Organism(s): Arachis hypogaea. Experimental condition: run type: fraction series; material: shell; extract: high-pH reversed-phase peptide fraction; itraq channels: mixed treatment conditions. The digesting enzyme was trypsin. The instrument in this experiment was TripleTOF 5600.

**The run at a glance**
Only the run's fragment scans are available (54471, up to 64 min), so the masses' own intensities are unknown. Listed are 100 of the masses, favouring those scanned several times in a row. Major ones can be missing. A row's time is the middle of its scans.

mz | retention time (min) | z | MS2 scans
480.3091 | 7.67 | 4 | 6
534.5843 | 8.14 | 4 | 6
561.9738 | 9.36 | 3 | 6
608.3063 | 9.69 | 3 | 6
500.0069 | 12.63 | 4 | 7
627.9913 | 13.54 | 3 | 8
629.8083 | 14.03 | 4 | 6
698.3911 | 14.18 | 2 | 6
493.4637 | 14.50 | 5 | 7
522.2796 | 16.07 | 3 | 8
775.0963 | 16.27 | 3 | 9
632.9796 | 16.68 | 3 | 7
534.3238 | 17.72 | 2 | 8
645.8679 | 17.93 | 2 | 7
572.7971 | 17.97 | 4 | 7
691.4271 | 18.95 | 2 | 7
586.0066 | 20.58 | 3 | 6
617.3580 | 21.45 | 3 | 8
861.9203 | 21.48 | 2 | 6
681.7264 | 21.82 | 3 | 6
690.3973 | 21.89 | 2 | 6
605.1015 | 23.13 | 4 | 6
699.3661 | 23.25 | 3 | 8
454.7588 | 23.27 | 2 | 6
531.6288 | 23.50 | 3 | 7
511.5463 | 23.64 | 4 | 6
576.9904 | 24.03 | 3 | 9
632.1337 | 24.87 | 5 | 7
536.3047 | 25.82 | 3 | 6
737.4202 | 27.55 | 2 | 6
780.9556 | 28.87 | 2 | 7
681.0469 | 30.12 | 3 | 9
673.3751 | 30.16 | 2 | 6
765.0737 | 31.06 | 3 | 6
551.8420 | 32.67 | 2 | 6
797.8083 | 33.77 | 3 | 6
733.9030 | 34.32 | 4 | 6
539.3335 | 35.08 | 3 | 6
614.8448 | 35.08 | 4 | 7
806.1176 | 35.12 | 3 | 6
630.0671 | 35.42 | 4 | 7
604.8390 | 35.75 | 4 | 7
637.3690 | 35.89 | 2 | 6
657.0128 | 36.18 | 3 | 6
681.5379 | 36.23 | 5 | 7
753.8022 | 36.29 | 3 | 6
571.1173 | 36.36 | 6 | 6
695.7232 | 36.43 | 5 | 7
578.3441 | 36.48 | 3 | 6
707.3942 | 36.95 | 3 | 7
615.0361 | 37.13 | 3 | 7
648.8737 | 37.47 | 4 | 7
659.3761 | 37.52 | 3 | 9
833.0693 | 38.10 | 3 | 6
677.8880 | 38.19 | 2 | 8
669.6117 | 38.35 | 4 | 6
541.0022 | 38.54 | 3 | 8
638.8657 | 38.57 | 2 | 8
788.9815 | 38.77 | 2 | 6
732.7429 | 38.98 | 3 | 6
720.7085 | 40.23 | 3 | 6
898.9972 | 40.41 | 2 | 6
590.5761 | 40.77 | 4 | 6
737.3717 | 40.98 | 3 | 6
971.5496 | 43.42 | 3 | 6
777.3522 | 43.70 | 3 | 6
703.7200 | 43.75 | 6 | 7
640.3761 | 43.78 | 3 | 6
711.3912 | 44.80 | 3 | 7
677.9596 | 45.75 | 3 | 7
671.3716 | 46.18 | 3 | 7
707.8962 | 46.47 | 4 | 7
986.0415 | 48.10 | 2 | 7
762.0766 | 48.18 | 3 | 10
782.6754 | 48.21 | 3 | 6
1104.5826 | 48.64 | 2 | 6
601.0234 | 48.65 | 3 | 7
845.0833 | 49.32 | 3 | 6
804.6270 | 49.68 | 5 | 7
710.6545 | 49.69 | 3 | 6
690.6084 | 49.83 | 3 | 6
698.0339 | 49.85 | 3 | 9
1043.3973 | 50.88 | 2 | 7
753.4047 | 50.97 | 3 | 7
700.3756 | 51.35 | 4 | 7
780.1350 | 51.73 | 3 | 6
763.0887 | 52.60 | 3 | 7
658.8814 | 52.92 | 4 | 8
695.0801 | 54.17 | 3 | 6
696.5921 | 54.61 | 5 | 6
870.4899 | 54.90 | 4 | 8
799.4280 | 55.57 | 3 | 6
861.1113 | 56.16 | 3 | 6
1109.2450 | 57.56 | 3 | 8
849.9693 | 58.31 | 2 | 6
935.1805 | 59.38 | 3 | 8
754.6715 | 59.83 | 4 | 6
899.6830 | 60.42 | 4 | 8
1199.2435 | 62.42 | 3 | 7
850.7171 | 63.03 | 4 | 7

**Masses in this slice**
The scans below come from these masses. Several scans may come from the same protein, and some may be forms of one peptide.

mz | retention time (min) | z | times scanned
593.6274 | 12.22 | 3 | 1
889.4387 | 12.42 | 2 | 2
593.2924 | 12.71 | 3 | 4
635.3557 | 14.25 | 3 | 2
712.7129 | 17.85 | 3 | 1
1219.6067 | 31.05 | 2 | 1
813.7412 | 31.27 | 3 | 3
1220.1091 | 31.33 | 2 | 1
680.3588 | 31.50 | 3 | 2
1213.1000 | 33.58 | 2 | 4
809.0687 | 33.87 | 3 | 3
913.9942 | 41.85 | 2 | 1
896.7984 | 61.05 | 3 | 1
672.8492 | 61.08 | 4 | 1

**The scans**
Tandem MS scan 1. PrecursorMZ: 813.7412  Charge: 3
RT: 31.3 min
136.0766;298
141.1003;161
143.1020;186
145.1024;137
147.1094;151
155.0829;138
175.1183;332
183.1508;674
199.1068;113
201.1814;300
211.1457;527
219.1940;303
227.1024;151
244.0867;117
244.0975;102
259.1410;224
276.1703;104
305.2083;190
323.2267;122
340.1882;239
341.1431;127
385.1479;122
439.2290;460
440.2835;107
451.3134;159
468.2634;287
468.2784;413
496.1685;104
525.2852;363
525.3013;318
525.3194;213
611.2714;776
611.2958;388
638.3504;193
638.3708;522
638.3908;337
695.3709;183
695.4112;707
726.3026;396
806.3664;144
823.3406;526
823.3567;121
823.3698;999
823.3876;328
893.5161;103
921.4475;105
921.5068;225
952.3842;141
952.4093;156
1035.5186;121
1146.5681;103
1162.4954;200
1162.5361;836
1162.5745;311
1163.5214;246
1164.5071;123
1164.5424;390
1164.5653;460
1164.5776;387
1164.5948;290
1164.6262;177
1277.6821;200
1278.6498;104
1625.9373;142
Rank 1: [iTRAQ8plex]-YGLGPENELPLEPN[Deamidated]GDYTR [almost certain, 98%]
Protein: Nucleoside phosphorylase domain-containing protein (Ahy_A10g048179, A0A445B4I7)
What each peak is:
1162.5361: y10
611.2714: y5
695.4112: b4
439.2290: y3
468.2784: b1
726.3026: y6
1164.5776: b8
638.3908: b3
175.1183: y1
525.3013: b2
136.0766: imm. Y
340.1882: ELP internal
921.5068: b6
259.1410: y2-NH3
1277.6821: b9
952.4093: y8
823.3567: y7
440.2835: a1
276.1703: y2
1146.5681: b8-H2O

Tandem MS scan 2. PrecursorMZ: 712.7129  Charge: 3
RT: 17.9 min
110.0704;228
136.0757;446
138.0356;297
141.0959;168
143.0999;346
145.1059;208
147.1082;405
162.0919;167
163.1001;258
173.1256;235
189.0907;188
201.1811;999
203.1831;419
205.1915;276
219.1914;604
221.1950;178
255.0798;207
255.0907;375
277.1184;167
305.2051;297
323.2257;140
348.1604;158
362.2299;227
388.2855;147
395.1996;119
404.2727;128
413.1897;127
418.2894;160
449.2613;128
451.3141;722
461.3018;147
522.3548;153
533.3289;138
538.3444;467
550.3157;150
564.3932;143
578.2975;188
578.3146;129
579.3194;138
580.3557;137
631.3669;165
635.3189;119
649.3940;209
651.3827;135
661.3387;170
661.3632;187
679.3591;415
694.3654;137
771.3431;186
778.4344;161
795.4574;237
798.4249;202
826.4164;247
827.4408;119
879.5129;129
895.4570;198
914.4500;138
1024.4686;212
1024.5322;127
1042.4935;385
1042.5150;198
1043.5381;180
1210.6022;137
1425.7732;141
Rank 1: [iTRAQ8plex]-GSETFSEVSLEQSK[iTRAQ8plex] [almost certain, 99%]
Protein: Eukaryotic translation initiation factor 4G (Ahy_B06g085067, A0A444YTF5)
What each peak is:
451.3141: y1
538.3444: y2
679.3591: b4
1042.4935: b7
826.4164: b5
795.4574: y4
362.2299: b1
1024.4686: b7-H2O
798.4249: a5
578.2975: b3
661.3387: b4-H2O
550.3157: a3
449.2613: b2

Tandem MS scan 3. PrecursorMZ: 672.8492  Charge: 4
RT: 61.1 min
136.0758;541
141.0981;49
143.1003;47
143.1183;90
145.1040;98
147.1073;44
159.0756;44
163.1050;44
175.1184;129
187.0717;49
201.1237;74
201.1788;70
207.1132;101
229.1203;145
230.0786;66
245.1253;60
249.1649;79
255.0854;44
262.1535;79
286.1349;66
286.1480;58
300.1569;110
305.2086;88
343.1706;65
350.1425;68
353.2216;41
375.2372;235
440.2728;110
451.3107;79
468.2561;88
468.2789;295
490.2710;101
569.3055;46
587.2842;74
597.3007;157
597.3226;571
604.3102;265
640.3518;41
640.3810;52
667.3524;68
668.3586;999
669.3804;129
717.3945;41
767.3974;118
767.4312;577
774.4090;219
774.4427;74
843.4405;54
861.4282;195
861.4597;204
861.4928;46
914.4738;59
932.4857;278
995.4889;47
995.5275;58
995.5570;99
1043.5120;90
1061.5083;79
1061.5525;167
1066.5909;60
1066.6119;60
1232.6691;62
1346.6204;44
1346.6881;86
Rank 1: [iTRAQ8plex]-YEAVIDAYLDGLEASGLNDLSR [almost certain, 99%]
Protein: Uncharacterized protein (Ahy_A04g017076, A0A445D9V9)
What each peak is:
668.3586: b3
767.4312: b4
597.3226: b2
136.0758: imm. Y
468.2789: b1
932.4857: y9
604.3102: y5
375.2372: y3
774.4090: y7
861.4597: y8
229.1203: ID internal
175.1184: y1
300.1569: EAV internal
490.2710: y4
1043.5120: y10-H2O
1346.6881: y13
1061.5083: y10
262.1535: y2
587.2842: y5-NH3
201.1237: LS internal
230.0786: ND internal
245.1253: y2-NH3
1066.5909: b7
914.4738: y9-H2O
995.5275: b6
843.4405: y8-H2O
187.0717: DA internal
159.0756: AS internal
640.3518: a3
717.3945: y6

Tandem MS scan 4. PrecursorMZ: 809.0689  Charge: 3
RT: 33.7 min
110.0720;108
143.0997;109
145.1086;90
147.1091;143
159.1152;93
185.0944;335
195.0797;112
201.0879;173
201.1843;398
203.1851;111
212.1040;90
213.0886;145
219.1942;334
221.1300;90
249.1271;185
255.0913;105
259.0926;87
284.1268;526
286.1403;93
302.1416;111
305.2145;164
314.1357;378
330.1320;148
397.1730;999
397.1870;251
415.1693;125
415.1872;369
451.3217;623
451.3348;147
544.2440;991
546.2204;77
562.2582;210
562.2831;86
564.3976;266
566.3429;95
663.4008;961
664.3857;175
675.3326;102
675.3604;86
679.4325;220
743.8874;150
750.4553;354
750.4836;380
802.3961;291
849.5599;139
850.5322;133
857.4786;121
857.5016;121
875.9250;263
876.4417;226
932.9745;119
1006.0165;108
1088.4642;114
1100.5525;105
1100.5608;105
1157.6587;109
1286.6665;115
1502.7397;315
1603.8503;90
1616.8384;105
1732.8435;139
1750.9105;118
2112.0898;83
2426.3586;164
Rank 1: [Acetyl]-AAETFLFTSESVNEGHPDK[iTRAQ8plex] [almost certain, 99%]
Protein: S-adenosylmethionine synthase (Ahy_A01g000520, A0A445EKE3)
What each peak is:
397.1730: b4-H2O
544.2440: b5-H2O
663.4008: y3
451.3217: y1
314.1357: b3
415.1872: b4
185.0944: b2
1502.7397: y11
802.3961: y12²⁺
875.9250: y13²⁺
562.2582: b5
201.0879: AE internal
305.2145: whole tag
213.0886: PD internal
1732.8435: y13-H2O
857.4786: y5
1286.6665: y9
110.0720: imm. H
1006.0165: y15²⁺
1100.5608: y7
675.3326: b6
566.3429: y2
286.1403: a3
2112.0898: y16

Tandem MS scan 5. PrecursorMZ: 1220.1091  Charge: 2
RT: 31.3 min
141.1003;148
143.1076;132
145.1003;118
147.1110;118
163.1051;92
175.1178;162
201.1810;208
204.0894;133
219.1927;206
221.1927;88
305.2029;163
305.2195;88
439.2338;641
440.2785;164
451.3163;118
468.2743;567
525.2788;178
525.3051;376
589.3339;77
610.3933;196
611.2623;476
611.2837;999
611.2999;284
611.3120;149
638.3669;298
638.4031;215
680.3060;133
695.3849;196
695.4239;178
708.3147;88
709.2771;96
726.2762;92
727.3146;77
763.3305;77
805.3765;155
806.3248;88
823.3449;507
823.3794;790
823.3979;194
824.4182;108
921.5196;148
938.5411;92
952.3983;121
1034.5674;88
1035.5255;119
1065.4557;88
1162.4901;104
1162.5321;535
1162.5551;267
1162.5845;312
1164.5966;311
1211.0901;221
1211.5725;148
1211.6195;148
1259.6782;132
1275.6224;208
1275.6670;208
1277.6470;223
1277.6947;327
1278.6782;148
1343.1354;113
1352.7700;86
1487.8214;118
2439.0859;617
The same neutral mass as scan 1, at another charge and at about the same time. Shared peaks include scan 1's b2, b8, y1, y3, y5, y7, y8 and y10.
Rank 1: [iTRAQ8plex]-YGLGPENELPLEPN[Deamidated]GDYTR [almost certain, 98%]
Protein: Nucleoside phosphorylase domain-containing protein (Ahy_A10g048179, A0A445B4I7)
What each peak is:
611.2837: y5
439.2338: y3
468.2743: b1
1162.5321: y10
823.3449: y7
525.3051: b2
1164.5966: b8
1277.6470: b9
1211.0901: prec-H2O²⁺
1275.6224: y11
610.3933: a3
440.2785: a1
175.1178: y1
1211.5725: prec-NH3²⁺
1259.6782: b9-H2O
952.3983: y8
1035.5255: b7
1487.8214: b11
709.2771: y6-NH3
806.3248: y7-NH3

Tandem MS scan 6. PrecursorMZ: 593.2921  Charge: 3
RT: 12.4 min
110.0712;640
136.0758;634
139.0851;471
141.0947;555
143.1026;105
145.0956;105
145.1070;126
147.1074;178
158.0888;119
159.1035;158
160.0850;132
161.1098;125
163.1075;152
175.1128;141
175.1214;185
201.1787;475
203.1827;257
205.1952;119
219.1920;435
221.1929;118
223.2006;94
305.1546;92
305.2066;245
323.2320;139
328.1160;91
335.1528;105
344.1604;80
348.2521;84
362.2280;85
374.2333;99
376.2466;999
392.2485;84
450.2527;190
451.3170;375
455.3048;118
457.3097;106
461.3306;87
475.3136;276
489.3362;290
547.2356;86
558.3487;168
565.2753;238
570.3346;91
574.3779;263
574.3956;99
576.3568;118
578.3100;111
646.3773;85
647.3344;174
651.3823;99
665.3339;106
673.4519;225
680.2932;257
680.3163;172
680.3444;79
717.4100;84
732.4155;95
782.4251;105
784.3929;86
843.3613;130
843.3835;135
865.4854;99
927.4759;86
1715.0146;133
Rank 1: [iTRAQ8plex]-AISSSNAYN[Deamidated]DQFR [almost certain, 99%]
Protein: Uncharacterized protein (Ahy_A04g017076, A0A445D9V9)
What each peak is:
376.2466: b1
136.0758: imm. Y
489.3362: b2
680.2932: y5
565.2753: y4
450.2527: y3
175.1214: y1
558.3487: b3-H2O
843.3613: y6
576.3568: b3
732.4155: b5-H2O
461.3306: a2
348.2521: a1

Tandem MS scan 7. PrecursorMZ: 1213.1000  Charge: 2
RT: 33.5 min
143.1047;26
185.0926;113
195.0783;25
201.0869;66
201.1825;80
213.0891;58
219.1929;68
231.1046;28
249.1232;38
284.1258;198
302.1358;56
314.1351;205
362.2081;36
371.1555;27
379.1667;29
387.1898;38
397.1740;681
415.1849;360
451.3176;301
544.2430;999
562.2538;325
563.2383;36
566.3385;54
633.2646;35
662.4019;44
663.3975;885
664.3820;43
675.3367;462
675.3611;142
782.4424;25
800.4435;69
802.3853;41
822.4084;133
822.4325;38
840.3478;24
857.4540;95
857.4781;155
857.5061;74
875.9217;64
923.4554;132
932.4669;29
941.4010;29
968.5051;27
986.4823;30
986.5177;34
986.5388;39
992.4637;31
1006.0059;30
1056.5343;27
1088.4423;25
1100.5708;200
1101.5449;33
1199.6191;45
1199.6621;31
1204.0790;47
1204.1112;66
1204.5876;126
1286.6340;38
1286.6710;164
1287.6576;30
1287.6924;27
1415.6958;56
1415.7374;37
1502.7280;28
The same neutral mass as scan 4, at another charge and at about the same time. Recurring here: scan 4's y3, y5, y7, y9, y11, y12²⁺, y13²⁺ and y15²⁺.
Rank 1: [Acetyl]-AAETFLFTSESVNEGHPDK[iTRAQ8plex] [almost certain, 99%]
Protein: S-adenosylmethionine synthase (Ahy_A01g000520, A0A445EKE3)
What each peak is:
544.2430: b5-H2O
663.3975: y3
397.1740: b4-H2O
675.3367: b6
415.1849: b4
562.2538: b5
451.3176: y1
314.1351: b3
1100.5708: y7
284.1258: AET-H2O internal
1286.6710: y9
857.4781: y5
822.4084: b7
923.4554: b8
1204.5876: prec-NH3²⁺
185.0926: b2
800.4435: y4
201.0869: AE internal
875.9217: y13²⁺
213.0891: PD internal
1415.6958: y10
302.1358: AET internal
566.3385: y2
1204.0790: prec-H2O²⁺
1199.6191: y8
802.3853: y12²⁺
387.1898: a4
249.1232: TF internal
362.2081: TFL internal
986.5177: y6
992.4637: b9-H2O
1006.0059: y15²⁺
932.4669: y14²⁺
1502.7280: y11
1056.5343: y16²⁺
968.5051: y6-H2O
782.4424: y4-H2O

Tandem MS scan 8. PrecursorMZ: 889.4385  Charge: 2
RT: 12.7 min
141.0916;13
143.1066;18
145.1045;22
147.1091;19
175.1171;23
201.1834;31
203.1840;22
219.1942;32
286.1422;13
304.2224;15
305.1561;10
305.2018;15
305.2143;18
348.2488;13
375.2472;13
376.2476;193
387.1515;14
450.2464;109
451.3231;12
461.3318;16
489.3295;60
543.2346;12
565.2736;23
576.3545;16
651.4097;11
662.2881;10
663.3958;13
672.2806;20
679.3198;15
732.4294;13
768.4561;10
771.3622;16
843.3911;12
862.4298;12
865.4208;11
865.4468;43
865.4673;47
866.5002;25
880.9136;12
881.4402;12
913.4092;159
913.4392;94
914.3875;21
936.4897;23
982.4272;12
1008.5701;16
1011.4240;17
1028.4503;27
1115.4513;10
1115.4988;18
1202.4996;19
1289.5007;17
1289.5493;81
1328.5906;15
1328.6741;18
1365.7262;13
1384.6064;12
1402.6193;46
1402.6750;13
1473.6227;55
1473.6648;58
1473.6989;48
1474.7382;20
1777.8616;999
The same neutral mass as scan 6, at another charge and at about the same time. A modification may sit on another residue here, which would move the fragments between the two sites. Recurring here: scan 6's b1, b2, b3, y1, y3 and y4.
Rank 1: [iTRAQ8plex]-AISSSN[Deamidated]AYNDQFR [almost certain, 99%]
Protein: Uncharacterized protein (Ahy_A04g017076, A0A445D9V9)
What each peak is:
1777.8616: prec
376.2476: b1
913.4092: y7
450.2464: y3
1289.5493: y11
489.3295: b2
1402.6193: y12
865.4468: b6
1028.4503: y8
565.2736: y4
175.1171: y1
936.4897: b7
1202.4996: y10
1011.4240: y8-NH3
461.3318: a2
576.3545: b3
679.3198: y5
348.2488: a1
732.4294: b5-H2O
663.3958: b4
1384.6064: y12-H2O
880.9136: prec-NH3²⁺
662.2881: y5-NH3
305.1561: y2-NH3

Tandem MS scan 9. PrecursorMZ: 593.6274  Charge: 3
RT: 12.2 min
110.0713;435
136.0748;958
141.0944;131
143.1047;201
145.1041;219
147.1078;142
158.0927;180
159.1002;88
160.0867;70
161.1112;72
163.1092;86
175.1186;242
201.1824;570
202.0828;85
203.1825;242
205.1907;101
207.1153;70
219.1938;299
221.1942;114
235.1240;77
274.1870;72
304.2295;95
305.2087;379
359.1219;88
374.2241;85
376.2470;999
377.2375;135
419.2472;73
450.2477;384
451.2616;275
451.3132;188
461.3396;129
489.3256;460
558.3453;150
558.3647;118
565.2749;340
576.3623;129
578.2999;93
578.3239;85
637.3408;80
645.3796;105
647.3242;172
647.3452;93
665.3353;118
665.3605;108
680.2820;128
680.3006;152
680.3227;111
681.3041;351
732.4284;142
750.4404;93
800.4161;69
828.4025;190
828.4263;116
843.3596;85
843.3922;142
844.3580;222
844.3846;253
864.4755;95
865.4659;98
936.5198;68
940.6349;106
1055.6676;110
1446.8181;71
Rank 1: [iTRAQ8plex]-AISSSNAYN[Deamidated]DQFR as its M+1 isotope [highly likely, 90%]
Protein: Uncharacterized protein (Ahy_A04g017076, A0A445D9V9)
What each peak is:
376.2470: b1
136.0748: imm. Y
489.3256: b2
450.2477: y3
681.3041: y5 M+1
565.2749: y4
175.1186: y1
844.3580: y6 M+1
158.0927: y1-NH3
680.3006: y5
732.4284: b5-H2O
576.3623: b3
461.3396: a2
558.3647: b3-H2O
645.3796: b4-H2O
864.4755: b6
750.4404: b5
359.1219: N[Deamidated]DQ internal
843.3596: y6

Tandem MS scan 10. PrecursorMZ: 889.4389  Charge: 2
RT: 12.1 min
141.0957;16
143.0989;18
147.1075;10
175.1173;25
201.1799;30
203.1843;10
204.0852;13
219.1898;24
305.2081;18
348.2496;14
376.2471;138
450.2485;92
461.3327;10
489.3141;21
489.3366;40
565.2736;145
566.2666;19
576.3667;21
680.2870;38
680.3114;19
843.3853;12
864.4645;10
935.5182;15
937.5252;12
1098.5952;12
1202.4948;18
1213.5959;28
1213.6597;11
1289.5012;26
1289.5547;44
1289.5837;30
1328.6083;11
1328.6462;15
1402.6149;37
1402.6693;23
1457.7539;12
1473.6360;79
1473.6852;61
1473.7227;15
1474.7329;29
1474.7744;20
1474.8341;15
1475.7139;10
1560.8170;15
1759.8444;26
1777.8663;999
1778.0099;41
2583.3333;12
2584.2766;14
Same precursor as scan 8. A modification may sit on another residue here, which would move the fragments between the two sites. Shared peaks include that scan's b2, b3, y1, y3, y4, y10, y11 and y12.
Rank 1: [iTRAQ8plex]-AISSSNAYN[Deamidated]DQFR [almost certain, 99%]
Protein: Uncharacterized protein (Ahy_A04g017076, A0A445D9V9)
What each peak is:
1777.8663: prec
565.2736: y4
376.2471: b1
450.2485: y3
1289.5547: y11
489.3366: b2
1402.6149: y12
1213.5959: b9
175.1173: y1
576.3667: b3
680.3114: y5
1202.4948: y10
935.5182: b7
348.2496: a1
1098.5952: b8
1328.6083: b10
864.4645: b6
461.3327: a2

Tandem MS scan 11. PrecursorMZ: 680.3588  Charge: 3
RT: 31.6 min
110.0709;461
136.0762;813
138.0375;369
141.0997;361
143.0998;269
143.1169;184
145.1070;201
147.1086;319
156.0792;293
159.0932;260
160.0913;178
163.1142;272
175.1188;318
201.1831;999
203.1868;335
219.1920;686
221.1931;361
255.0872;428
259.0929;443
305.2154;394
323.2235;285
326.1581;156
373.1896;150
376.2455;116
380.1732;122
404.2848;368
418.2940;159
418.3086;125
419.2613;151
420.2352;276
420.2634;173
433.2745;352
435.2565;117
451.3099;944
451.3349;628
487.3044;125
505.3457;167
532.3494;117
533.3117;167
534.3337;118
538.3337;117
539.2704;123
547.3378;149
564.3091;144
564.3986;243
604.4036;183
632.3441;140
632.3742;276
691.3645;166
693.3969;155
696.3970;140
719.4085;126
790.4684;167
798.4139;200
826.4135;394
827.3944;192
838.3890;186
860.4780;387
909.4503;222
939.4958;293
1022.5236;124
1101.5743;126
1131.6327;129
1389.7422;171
Rank 1: [iTRAQ8plex]-QMDFIYEDELK[iTRAQ8plex] [almost certain, 99%]
Protein: NADPH--cytochrome P450 reductase (Ahy_A07g033371, A0A445C920)
What each peak is:
451.3099: y1
136.0762: imm. Y
305.2154: whole tag
826.4135: b4
433.2745: b1
939.4958: b5
564.3986: y2
798.4139: a4
790.4684: y4-H2O
564.3091: b2

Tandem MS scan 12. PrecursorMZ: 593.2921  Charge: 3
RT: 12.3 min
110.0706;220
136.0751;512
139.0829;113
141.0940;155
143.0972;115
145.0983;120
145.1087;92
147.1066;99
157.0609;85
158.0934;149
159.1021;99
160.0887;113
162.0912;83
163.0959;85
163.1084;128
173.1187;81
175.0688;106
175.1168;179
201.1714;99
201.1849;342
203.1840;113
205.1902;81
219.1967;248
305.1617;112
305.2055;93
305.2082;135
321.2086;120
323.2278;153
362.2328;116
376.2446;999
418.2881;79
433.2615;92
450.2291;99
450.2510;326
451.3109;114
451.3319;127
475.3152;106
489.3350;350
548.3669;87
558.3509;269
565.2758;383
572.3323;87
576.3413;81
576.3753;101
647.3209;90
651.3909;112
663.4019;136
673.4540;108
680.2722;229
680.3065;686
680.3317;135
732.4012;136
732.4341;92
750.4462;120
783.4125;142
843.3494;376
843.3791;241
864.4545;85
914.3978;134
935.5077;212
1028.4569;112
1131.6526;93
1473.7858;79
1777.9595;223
The same precursor as scan 6 and at about the same time. The peaks in common include that scan's b1, b2, y1, y3, y4, y5 and y6.
Rank 1: [iTRAQ8plex]-AISSSNAYN[Deamidated]DQFR [almost certain, 99%]
Protein: Uncharacterized protein (Ahy_A04g017076, A0A445D9V9)
What each peak is:
376.2446: b1
680.3065: y5
136.0751: imm. Y
565.2758: y4
843.3494: y6
489.3350: b2
450.2510: y3
558.3509: b3-H2O
935.5077: b7
175.1168: y1
158.0934: y1-NH3
663.4019: b4
914.3978: y7
305.1617: y2-NH3
1028.4569: y8
576.3753: b3
548.3669: a3

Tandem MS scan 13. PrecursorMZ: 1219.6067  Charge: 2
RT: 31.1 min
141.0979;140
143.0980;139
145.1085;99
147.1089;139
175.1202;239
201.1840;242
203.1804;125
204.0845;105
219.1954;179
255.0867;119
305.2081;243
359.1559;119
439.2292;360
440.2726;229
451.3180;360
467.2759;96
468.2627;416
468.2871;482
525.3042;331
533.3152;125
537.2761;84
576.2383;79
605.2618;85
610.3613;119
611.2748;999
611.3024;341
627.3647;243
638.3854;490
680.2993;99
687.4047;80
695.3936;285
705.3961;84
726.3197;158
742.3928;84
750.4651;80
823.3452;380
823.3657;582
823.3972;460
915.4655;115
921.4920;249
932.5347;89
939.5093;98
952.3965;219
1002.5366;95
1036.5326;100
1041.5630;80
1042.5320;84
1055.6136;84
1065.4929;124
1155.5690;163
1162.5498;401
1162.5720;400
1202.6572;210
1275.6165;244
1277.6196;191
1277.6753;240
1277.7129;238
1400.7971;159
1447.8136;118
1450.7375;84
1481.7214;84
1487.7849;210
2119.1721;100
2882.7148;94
Compared with scan 1, the neutral mass is about 1.00 Da lighter. Recurring here: that scan's b2, b3, b6, b9, y1, y3 and y5.
Rank 1: [iTRAQ8plex]-YGLGPENELPLEPNGDYTR [almost certain, 99%]
Protein: Nucleoside phosphorylase domain-containing protein (Ahy_A10g048179, A0A445B4I7)
What each peak is:
611.2748: y5
638.3854: b3
439.2292: y3
525.3042: b2
695.3936: b4
921.4920: b6
1277.6753: b9
175.1202: y1
440.2726: a1
1487.7849: b11

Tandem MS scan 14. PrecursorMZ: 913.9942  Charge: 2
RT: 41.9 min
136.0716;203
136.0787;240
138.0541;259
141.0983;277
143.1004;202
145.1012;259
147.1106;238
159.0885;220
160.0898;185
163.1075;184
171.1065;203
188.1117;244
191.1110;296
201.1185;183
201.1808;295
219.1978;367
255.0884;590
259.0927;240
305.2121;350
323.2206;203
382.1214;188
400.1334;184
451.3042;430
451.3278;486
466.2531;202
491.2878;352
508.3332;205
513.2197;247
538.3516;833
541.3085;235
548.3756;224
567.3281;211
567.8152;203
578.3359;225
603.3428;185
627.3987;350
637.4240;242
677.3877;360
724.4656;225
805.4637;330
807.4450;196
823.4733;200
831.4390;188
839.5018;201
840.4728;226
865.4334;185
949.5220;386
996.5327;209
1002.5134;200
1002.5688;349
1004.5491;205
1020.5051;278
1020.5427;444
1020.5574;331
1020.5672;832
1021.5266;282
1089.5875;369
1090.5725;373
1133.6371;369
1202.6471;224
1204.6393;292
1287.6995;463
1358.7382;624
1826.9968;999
Rank 1: no confident match

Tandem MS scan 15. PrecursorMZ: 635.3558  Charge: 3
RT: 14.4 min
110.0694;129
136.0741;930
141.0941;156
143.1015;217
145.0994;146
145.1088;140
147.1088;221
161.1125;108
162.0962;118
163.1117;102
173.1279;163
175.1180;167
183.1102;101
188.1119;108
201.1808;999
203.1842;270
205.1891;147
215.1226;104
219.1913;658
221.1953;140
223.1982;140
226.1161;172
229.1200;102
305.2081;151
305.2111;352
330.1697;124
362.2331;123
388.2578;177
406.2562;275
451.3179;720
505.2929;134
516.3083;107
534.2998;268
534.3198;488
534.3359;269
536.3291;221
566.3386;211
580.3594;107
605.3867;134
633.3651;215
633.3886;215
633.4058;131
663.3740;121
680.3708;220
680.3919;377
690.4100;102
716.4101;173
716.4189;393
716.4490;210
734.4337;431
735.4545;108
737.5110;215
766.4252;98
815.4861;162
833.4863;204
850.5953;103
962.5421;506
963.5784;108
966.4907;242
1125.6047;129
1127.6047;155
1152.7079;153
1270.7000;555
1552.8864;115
Rank 1: [iTRAQ8plex]-TQVTVEYVNDK[iTRAQ8plex] [almost certain, 99%]
Protein: S-adenosylmethionine synthase (Ahy_A01g000520, A0A445EKE3)
What each peak is:
136.0741: imm. Y
451.3179: y1
962.5421: b6
534.3198: b2
734.4337: b4
716.4189: b4-H2O
680.3919: y3
305.2111: whole tag
406.2562: b1
633.3886: b3
566.3386: y2
815.4861: b5-H2O
605.3867: a3
1125.6047: b7
663.3740: y3-NH3
516.3083: b2-H2O

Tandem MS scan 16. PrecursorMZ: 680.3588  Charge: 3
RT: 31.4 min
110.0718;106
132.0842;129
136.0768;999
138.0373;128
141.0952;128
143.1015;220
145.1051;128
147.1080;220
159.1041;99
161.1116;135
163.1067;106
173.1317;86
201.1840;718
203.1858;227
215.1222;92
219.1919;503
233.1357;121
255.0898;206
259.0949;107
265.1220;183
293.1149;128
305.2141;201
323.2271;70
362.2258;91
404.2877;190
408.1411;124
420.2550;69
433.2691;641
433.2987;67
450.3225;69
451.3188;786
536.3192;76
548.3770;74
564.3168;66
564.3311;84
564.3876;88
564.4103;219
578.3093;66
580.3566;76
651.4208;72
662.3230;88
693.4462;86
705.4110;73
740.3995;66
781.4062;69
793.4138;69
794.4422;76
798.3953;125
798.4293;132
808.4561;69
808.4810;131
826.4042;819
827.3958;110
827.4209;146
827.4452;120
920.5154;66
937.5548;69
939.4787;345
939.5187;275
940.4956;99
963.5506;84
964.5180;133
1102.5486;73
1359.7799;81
Same precursor as scan 11 and at about the same time. Recurring here: that scan's b1, b2, b4, b5, y1 and y2.
Rank 1: [iTRAQ8plex]-QMDFIYEDELK[iTRAQ8plex] [almost certain, 99%]
Protein: NADPH--cytochrome P450 reductase (Ahy_A07g033371, A0A445C920)
What each peak is:
136.0768: imm. Y
826.4042: b4
451.3188: y1
433.2691: b1
939.4787: b5
564.4103: y2
305.2141: whole tag
808.4810: y4
408.1411: YED internal
662.3230: b3-NH3
693.4462: y3
536.3192: a2
1102.5486: b6
564.3168: b2

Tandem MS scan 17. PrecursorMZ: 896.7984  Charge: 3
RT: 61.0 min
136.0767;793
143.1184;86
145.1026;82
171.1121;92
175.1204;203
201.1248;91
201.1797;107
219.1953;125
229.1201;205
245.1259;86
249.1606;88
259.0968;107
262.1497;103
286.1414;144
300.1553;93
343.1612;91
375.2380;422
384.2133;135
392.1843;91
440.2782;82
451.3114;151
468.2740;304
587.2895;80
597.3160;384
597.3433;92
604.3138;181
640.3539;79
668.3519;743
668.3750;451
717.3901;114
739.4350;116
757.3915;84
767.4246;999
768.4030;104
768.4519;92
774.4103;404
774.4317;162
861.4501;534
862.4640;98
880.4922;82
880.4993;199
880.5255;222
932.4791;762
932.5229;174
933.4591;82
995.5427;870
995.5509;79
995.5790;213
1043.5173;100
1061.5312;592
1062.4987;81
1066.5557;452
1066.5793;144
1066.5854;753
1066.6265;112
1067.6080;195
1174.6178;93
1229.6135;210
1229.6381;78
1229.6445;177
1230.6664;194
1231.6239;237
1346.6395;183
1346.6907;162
Same neutral mass as scan 3, at another charge and at about the same time. Shared peaks include scan 3's y2, y3, y5, y6, y7, y8, y9 and y10.
Rank 1: [iTRAQ8plex]-YEAVIDAYLDGLEASGLNDLSR [almost certain, 99%]
Protein: Uncharacterized protein (Ahy_A04g017076, A0A445D9V9)
What each peak is:
767.4246: b4
995.5427: b6
136.0767: imm. Y
932.4791: y9
668.3519: b3
1061.5312: y10
861.4501: y8
375.2380: y3
774.4103: y7
597.3160: b2
468.2740: b1
1231.6239: y12
229.1201: ID internal
175.1204: y1
880.4993: b5
1346.6395: y13
604.3138: y5
286.1414: LDG internal
1066.5793: b7
739.4350: a4
717.3901: y6
262.1497: y2
1043.5173: y10-H2O
300.1553: EAV internal
1174.6178: y11
171.1121: AV internal
392.1843: YLD internal
201.1248: LS internal
343.1612: LND internal
245.1259: y2-NH3
143.1184: AV-CO internal
757.3915: y7-NH3
440.2782: a1
587.2895: y5-NH3
640.3539: a3
1229.6381: b8

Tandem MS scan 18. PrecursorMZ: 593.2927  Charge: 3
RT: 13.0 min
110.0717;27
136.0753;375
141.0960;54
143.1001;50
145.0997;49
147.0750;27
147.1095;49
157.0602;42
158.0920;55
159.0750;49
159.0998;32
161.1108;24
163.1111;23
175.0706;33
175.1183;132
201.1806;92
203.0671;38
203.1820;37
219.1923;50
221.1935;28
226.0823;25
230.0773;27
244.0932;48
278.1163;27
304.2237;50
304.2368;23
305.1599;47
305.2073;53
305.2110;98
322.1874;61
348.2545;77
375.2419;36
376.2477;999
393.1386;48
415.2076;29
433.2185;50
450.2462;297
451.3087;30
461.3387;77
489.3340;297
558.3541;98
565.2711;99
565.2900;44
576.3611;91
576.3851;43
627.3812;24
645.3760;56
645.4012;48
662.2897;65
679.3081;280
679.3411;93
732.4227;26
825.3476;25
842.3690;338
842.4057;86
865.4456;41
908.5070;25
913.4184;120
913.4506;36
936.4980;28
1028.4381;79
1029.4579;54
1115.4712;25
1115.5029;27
The same precursor as scan 6. A modification may sit on another residue here, which would move the fragments between the two sites. The peaks in common include that scan's b1, b2, b3, y1, y3 and y4.
Rank 1: [iTRAQ8plex]-AISSSN[Deamidated]AYNDQFR [almost certain, 99%]
Protein: Uncharacterized protein (Ahy_A04g017076, A0A445D9V9)
What each peak is:
376.2477: b1
136.0753: imm. Y
842.3690: y6
450.2462: y3
489.3340: b2
679.3081: y5
175.1183: y1
913.4184: y7
565.2711: y4
305.2110: whole tag
558.3541: b3-H2O
576.3611: b3
1028.4381: y8
461.3387: a2
348.2545: a1
662.2897: y5-NH3
322.1874: y2
645.3760: b4-H2O
158.0920: y1-NH3
433.2185: y3-NH3
393.1386: YND internal
244.0932: DQ internal
305.1599: y2-NH3
157.0602: SS-H2O internal
865.4456: b6
203.0671: SN[Deamidated] internal
175.0706: SS internal
936.4980: b7
230.0773: ND internal
147.0750: SS-CO internal
732.4227: b5-H2O
825.3476: y6-NH3
1115.4712: y9

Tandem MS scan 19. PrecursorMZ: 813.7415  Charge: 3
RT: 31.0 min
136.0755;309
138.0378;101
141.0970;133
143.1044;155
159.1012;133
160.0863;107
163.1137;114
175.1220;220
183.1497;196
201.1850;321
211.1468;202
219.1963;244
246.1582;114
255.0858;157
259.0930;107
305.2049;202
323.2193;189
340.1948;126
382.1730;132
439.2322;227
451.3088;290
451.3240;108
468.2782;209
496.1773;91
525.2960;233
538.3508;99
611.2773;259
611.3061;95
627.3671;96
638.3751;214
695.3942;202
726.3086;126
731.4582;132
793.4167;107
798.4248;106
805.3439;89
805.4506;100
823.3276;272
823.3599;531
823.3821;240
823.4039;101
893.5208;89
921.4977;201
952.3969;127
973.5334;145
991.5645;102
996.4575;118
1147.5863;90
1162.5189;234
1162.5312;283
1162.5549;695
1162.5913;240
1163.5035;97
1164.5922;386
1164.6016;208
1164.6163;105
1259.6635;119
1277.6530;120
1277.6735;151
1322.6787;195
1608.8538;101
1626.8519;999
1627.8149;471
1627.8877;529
The same precursor as scan 1 and at about the same time. The peaks in common include scan 1's b9, y1, y3, y5, y6, y7, y8 and y10.
Rank 1: [iTRAQ8plex]-YGLGPENELPLEPN[Deamidated]GDYTR [almost certain, 99%]
Protein: Nucleoside phosphorylase domain-containing protein (Ahy_A10g048179, A0A445B4I7)
What each peak is:
823.3599: y7
1164.5922: b8
136.0755: imm. Y
1162.5312: y10
611.2773: y5
525.2960: b2
439.2322: y3
175.1220: y1
638.3751: b3
468.2782: b1
695.3942: b4
921.4977: b6
1277.6735: b9
952.3969: y8
726.3086: y6
1259.6635: b9-H2O
805.3439: y7-H2O

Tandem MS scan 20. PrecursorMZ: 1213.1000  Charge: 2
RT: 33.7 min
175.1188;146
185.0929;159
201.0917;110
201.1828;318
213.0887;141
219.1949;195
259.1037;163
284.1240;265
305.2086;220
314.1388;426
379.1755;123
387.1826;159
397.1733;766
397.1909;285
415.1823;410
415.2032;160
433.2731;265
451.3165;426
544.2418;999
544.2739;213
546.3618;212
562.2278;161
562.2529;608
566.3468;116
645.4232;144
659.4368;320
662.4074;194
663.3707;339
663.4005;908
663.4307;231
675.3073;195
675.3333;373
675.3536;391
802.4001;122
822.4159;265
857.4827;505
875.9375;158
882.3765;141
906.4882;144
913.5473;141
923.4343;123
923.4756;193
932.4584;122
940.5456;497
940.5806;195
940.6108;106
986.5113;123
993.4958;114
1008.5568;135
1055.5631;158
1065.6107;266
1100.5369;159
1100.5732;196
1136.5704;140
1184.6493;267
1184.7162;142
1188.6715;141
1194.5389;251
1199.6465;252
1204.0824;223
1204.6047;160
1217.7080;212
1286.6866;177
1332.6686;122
The same precursor as scan 7 and at about the same time. Shared peaks include scan 7's y3, y5, y6, y7, y9, y12²⁺, y13²⁺ and y14²⁺.
Rank 1: [Acetyl]-AAETFLFTSESVNEGHPDK[iTRAQ8plex] [almost certain, 99%]
Protein: S-adenosylmethionine synthase (Ahy_A01g000520, A0A445EKE3)
What each peak is:
544.2418: b5-H2O
663.4005: y3
397.1733: b4-H2O
562.2529: b5
857.4827: y5
314.1388: b3
451.3165: y1
415.1823: b4
675.3333: b6
822.4159: b7
1199.6465: y8
1204.0824: prec-H2O²⁺
1100.5732: y7
923.4756: y14-H2O²⁺
1286.6866: y9
1204.6047: prec-NH3²⁺
185.0929: b2
875.9375: y13²⁺
213.0887: PD internal
923.4343: b8
986.5113: y6
802.4001: y12²⁺
932.4584: y14²⁺
566.3468: y2

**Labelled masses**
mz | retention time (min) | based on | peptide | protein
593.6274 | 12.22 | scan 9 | [iTRAQ8plex]-AISSSNAYN[Deamidated]DQFR as its M+1 isotope | Uncharacterized protein (A0A445D9V9)
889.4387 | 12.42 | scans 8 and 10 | [iTRAQ8plex]-AISSSN[Deamidated]AYNDQFR | Uncharacterized protein (A0A445D9V9)
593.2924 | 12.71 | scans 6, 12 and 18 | [iTRAQ8plex]-AISSSN[Deamidated]AYNDQFR | Uncharacterized protein (A0A445D9V9)
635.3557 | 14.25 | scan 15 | [iTRAQ8plex]-TQVTVEYVNDK[iTRAQ8plex] | S-adenosylmethionine synthase (A0A445EKE3)
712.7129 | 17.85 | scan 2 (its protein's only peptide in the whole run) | [iTRAQ8plex]-GSETFSEVSLEQSK[iTRAQ8plex] | Eukaryotic translation initiation factor 4G (A0A444YTF5) (rests on one peptide)
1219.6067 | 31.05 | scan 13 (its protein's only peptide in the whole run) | [iTRAQ8plex]-YGLGPENELPLEPNGDYTR | Nucleoside phosphorylase domain-containing protein (A0A445B4I7) (rests on one peptide)
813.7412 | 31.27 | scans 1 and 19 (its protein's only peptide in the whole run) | [iTRAQ8plex]-YGLGPENELPLEPN[Deamidated]GDYTR | Nucleoside phosphorylase domain-containing protein (A0A445B4I7) (rests on one peptide)
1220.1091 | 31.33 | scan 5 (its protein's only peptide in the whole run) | [iTRAQ8plex]-YGLGPENELPLEPN[Deamidated]GDYTR | Nucleoside phosphorylase domain-containing protein (A0A445B4I7) (rests on one peptide)
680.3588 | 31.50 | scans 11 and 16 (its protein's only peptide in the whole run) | [iTRAQ8plex]-QMDFIYEDELK[iTRAQ8plex] | NADPH--cytochrome P450 reductase (A0A445C920) (rests on one peptide)
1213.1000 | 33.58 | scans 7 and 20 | [Acetyl]-AAETFLFTSESVNEGHPDK[iTRAQ8plex] | S-adenosylmethionine synthase (A0A445EKE3)
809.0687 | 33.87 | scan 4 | [Acetyl]-AAETFLFTSESVNEGHPDK[iTRAQ8plex] | S-adenosylmethionine synthase (A0A445EKE3)
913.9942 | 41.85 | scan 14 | unknown | -
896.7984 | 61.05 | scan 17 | [iTRAQ8plex]-YEAVIDAYLDGLEASGLNDLSR | Uncharacterized protein (A0A445D9V9)
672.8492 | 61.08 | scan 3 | [iTRAQ8plex]-YEAVIDAYLDGLEASGLNDLSR | Uncharacterized protein (A0A445D9V9)

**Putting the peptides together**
- Scans 3, 6, 8, 9, 10, 12, 17 and 18: 2 peptides of Uncharacterized protein (Ahy_A04g017076, A0A445D9V9). These scans cover residues 120-132 and 240-261 of its 436 residues.
- Scans 4, 7, 15 and 20: 2 peptides of S-adenosylmethionine synthase (Ahy_A01g000520, A0A445EKE3). These scans cover residues 2-20 and 172-182 of its 244 residues.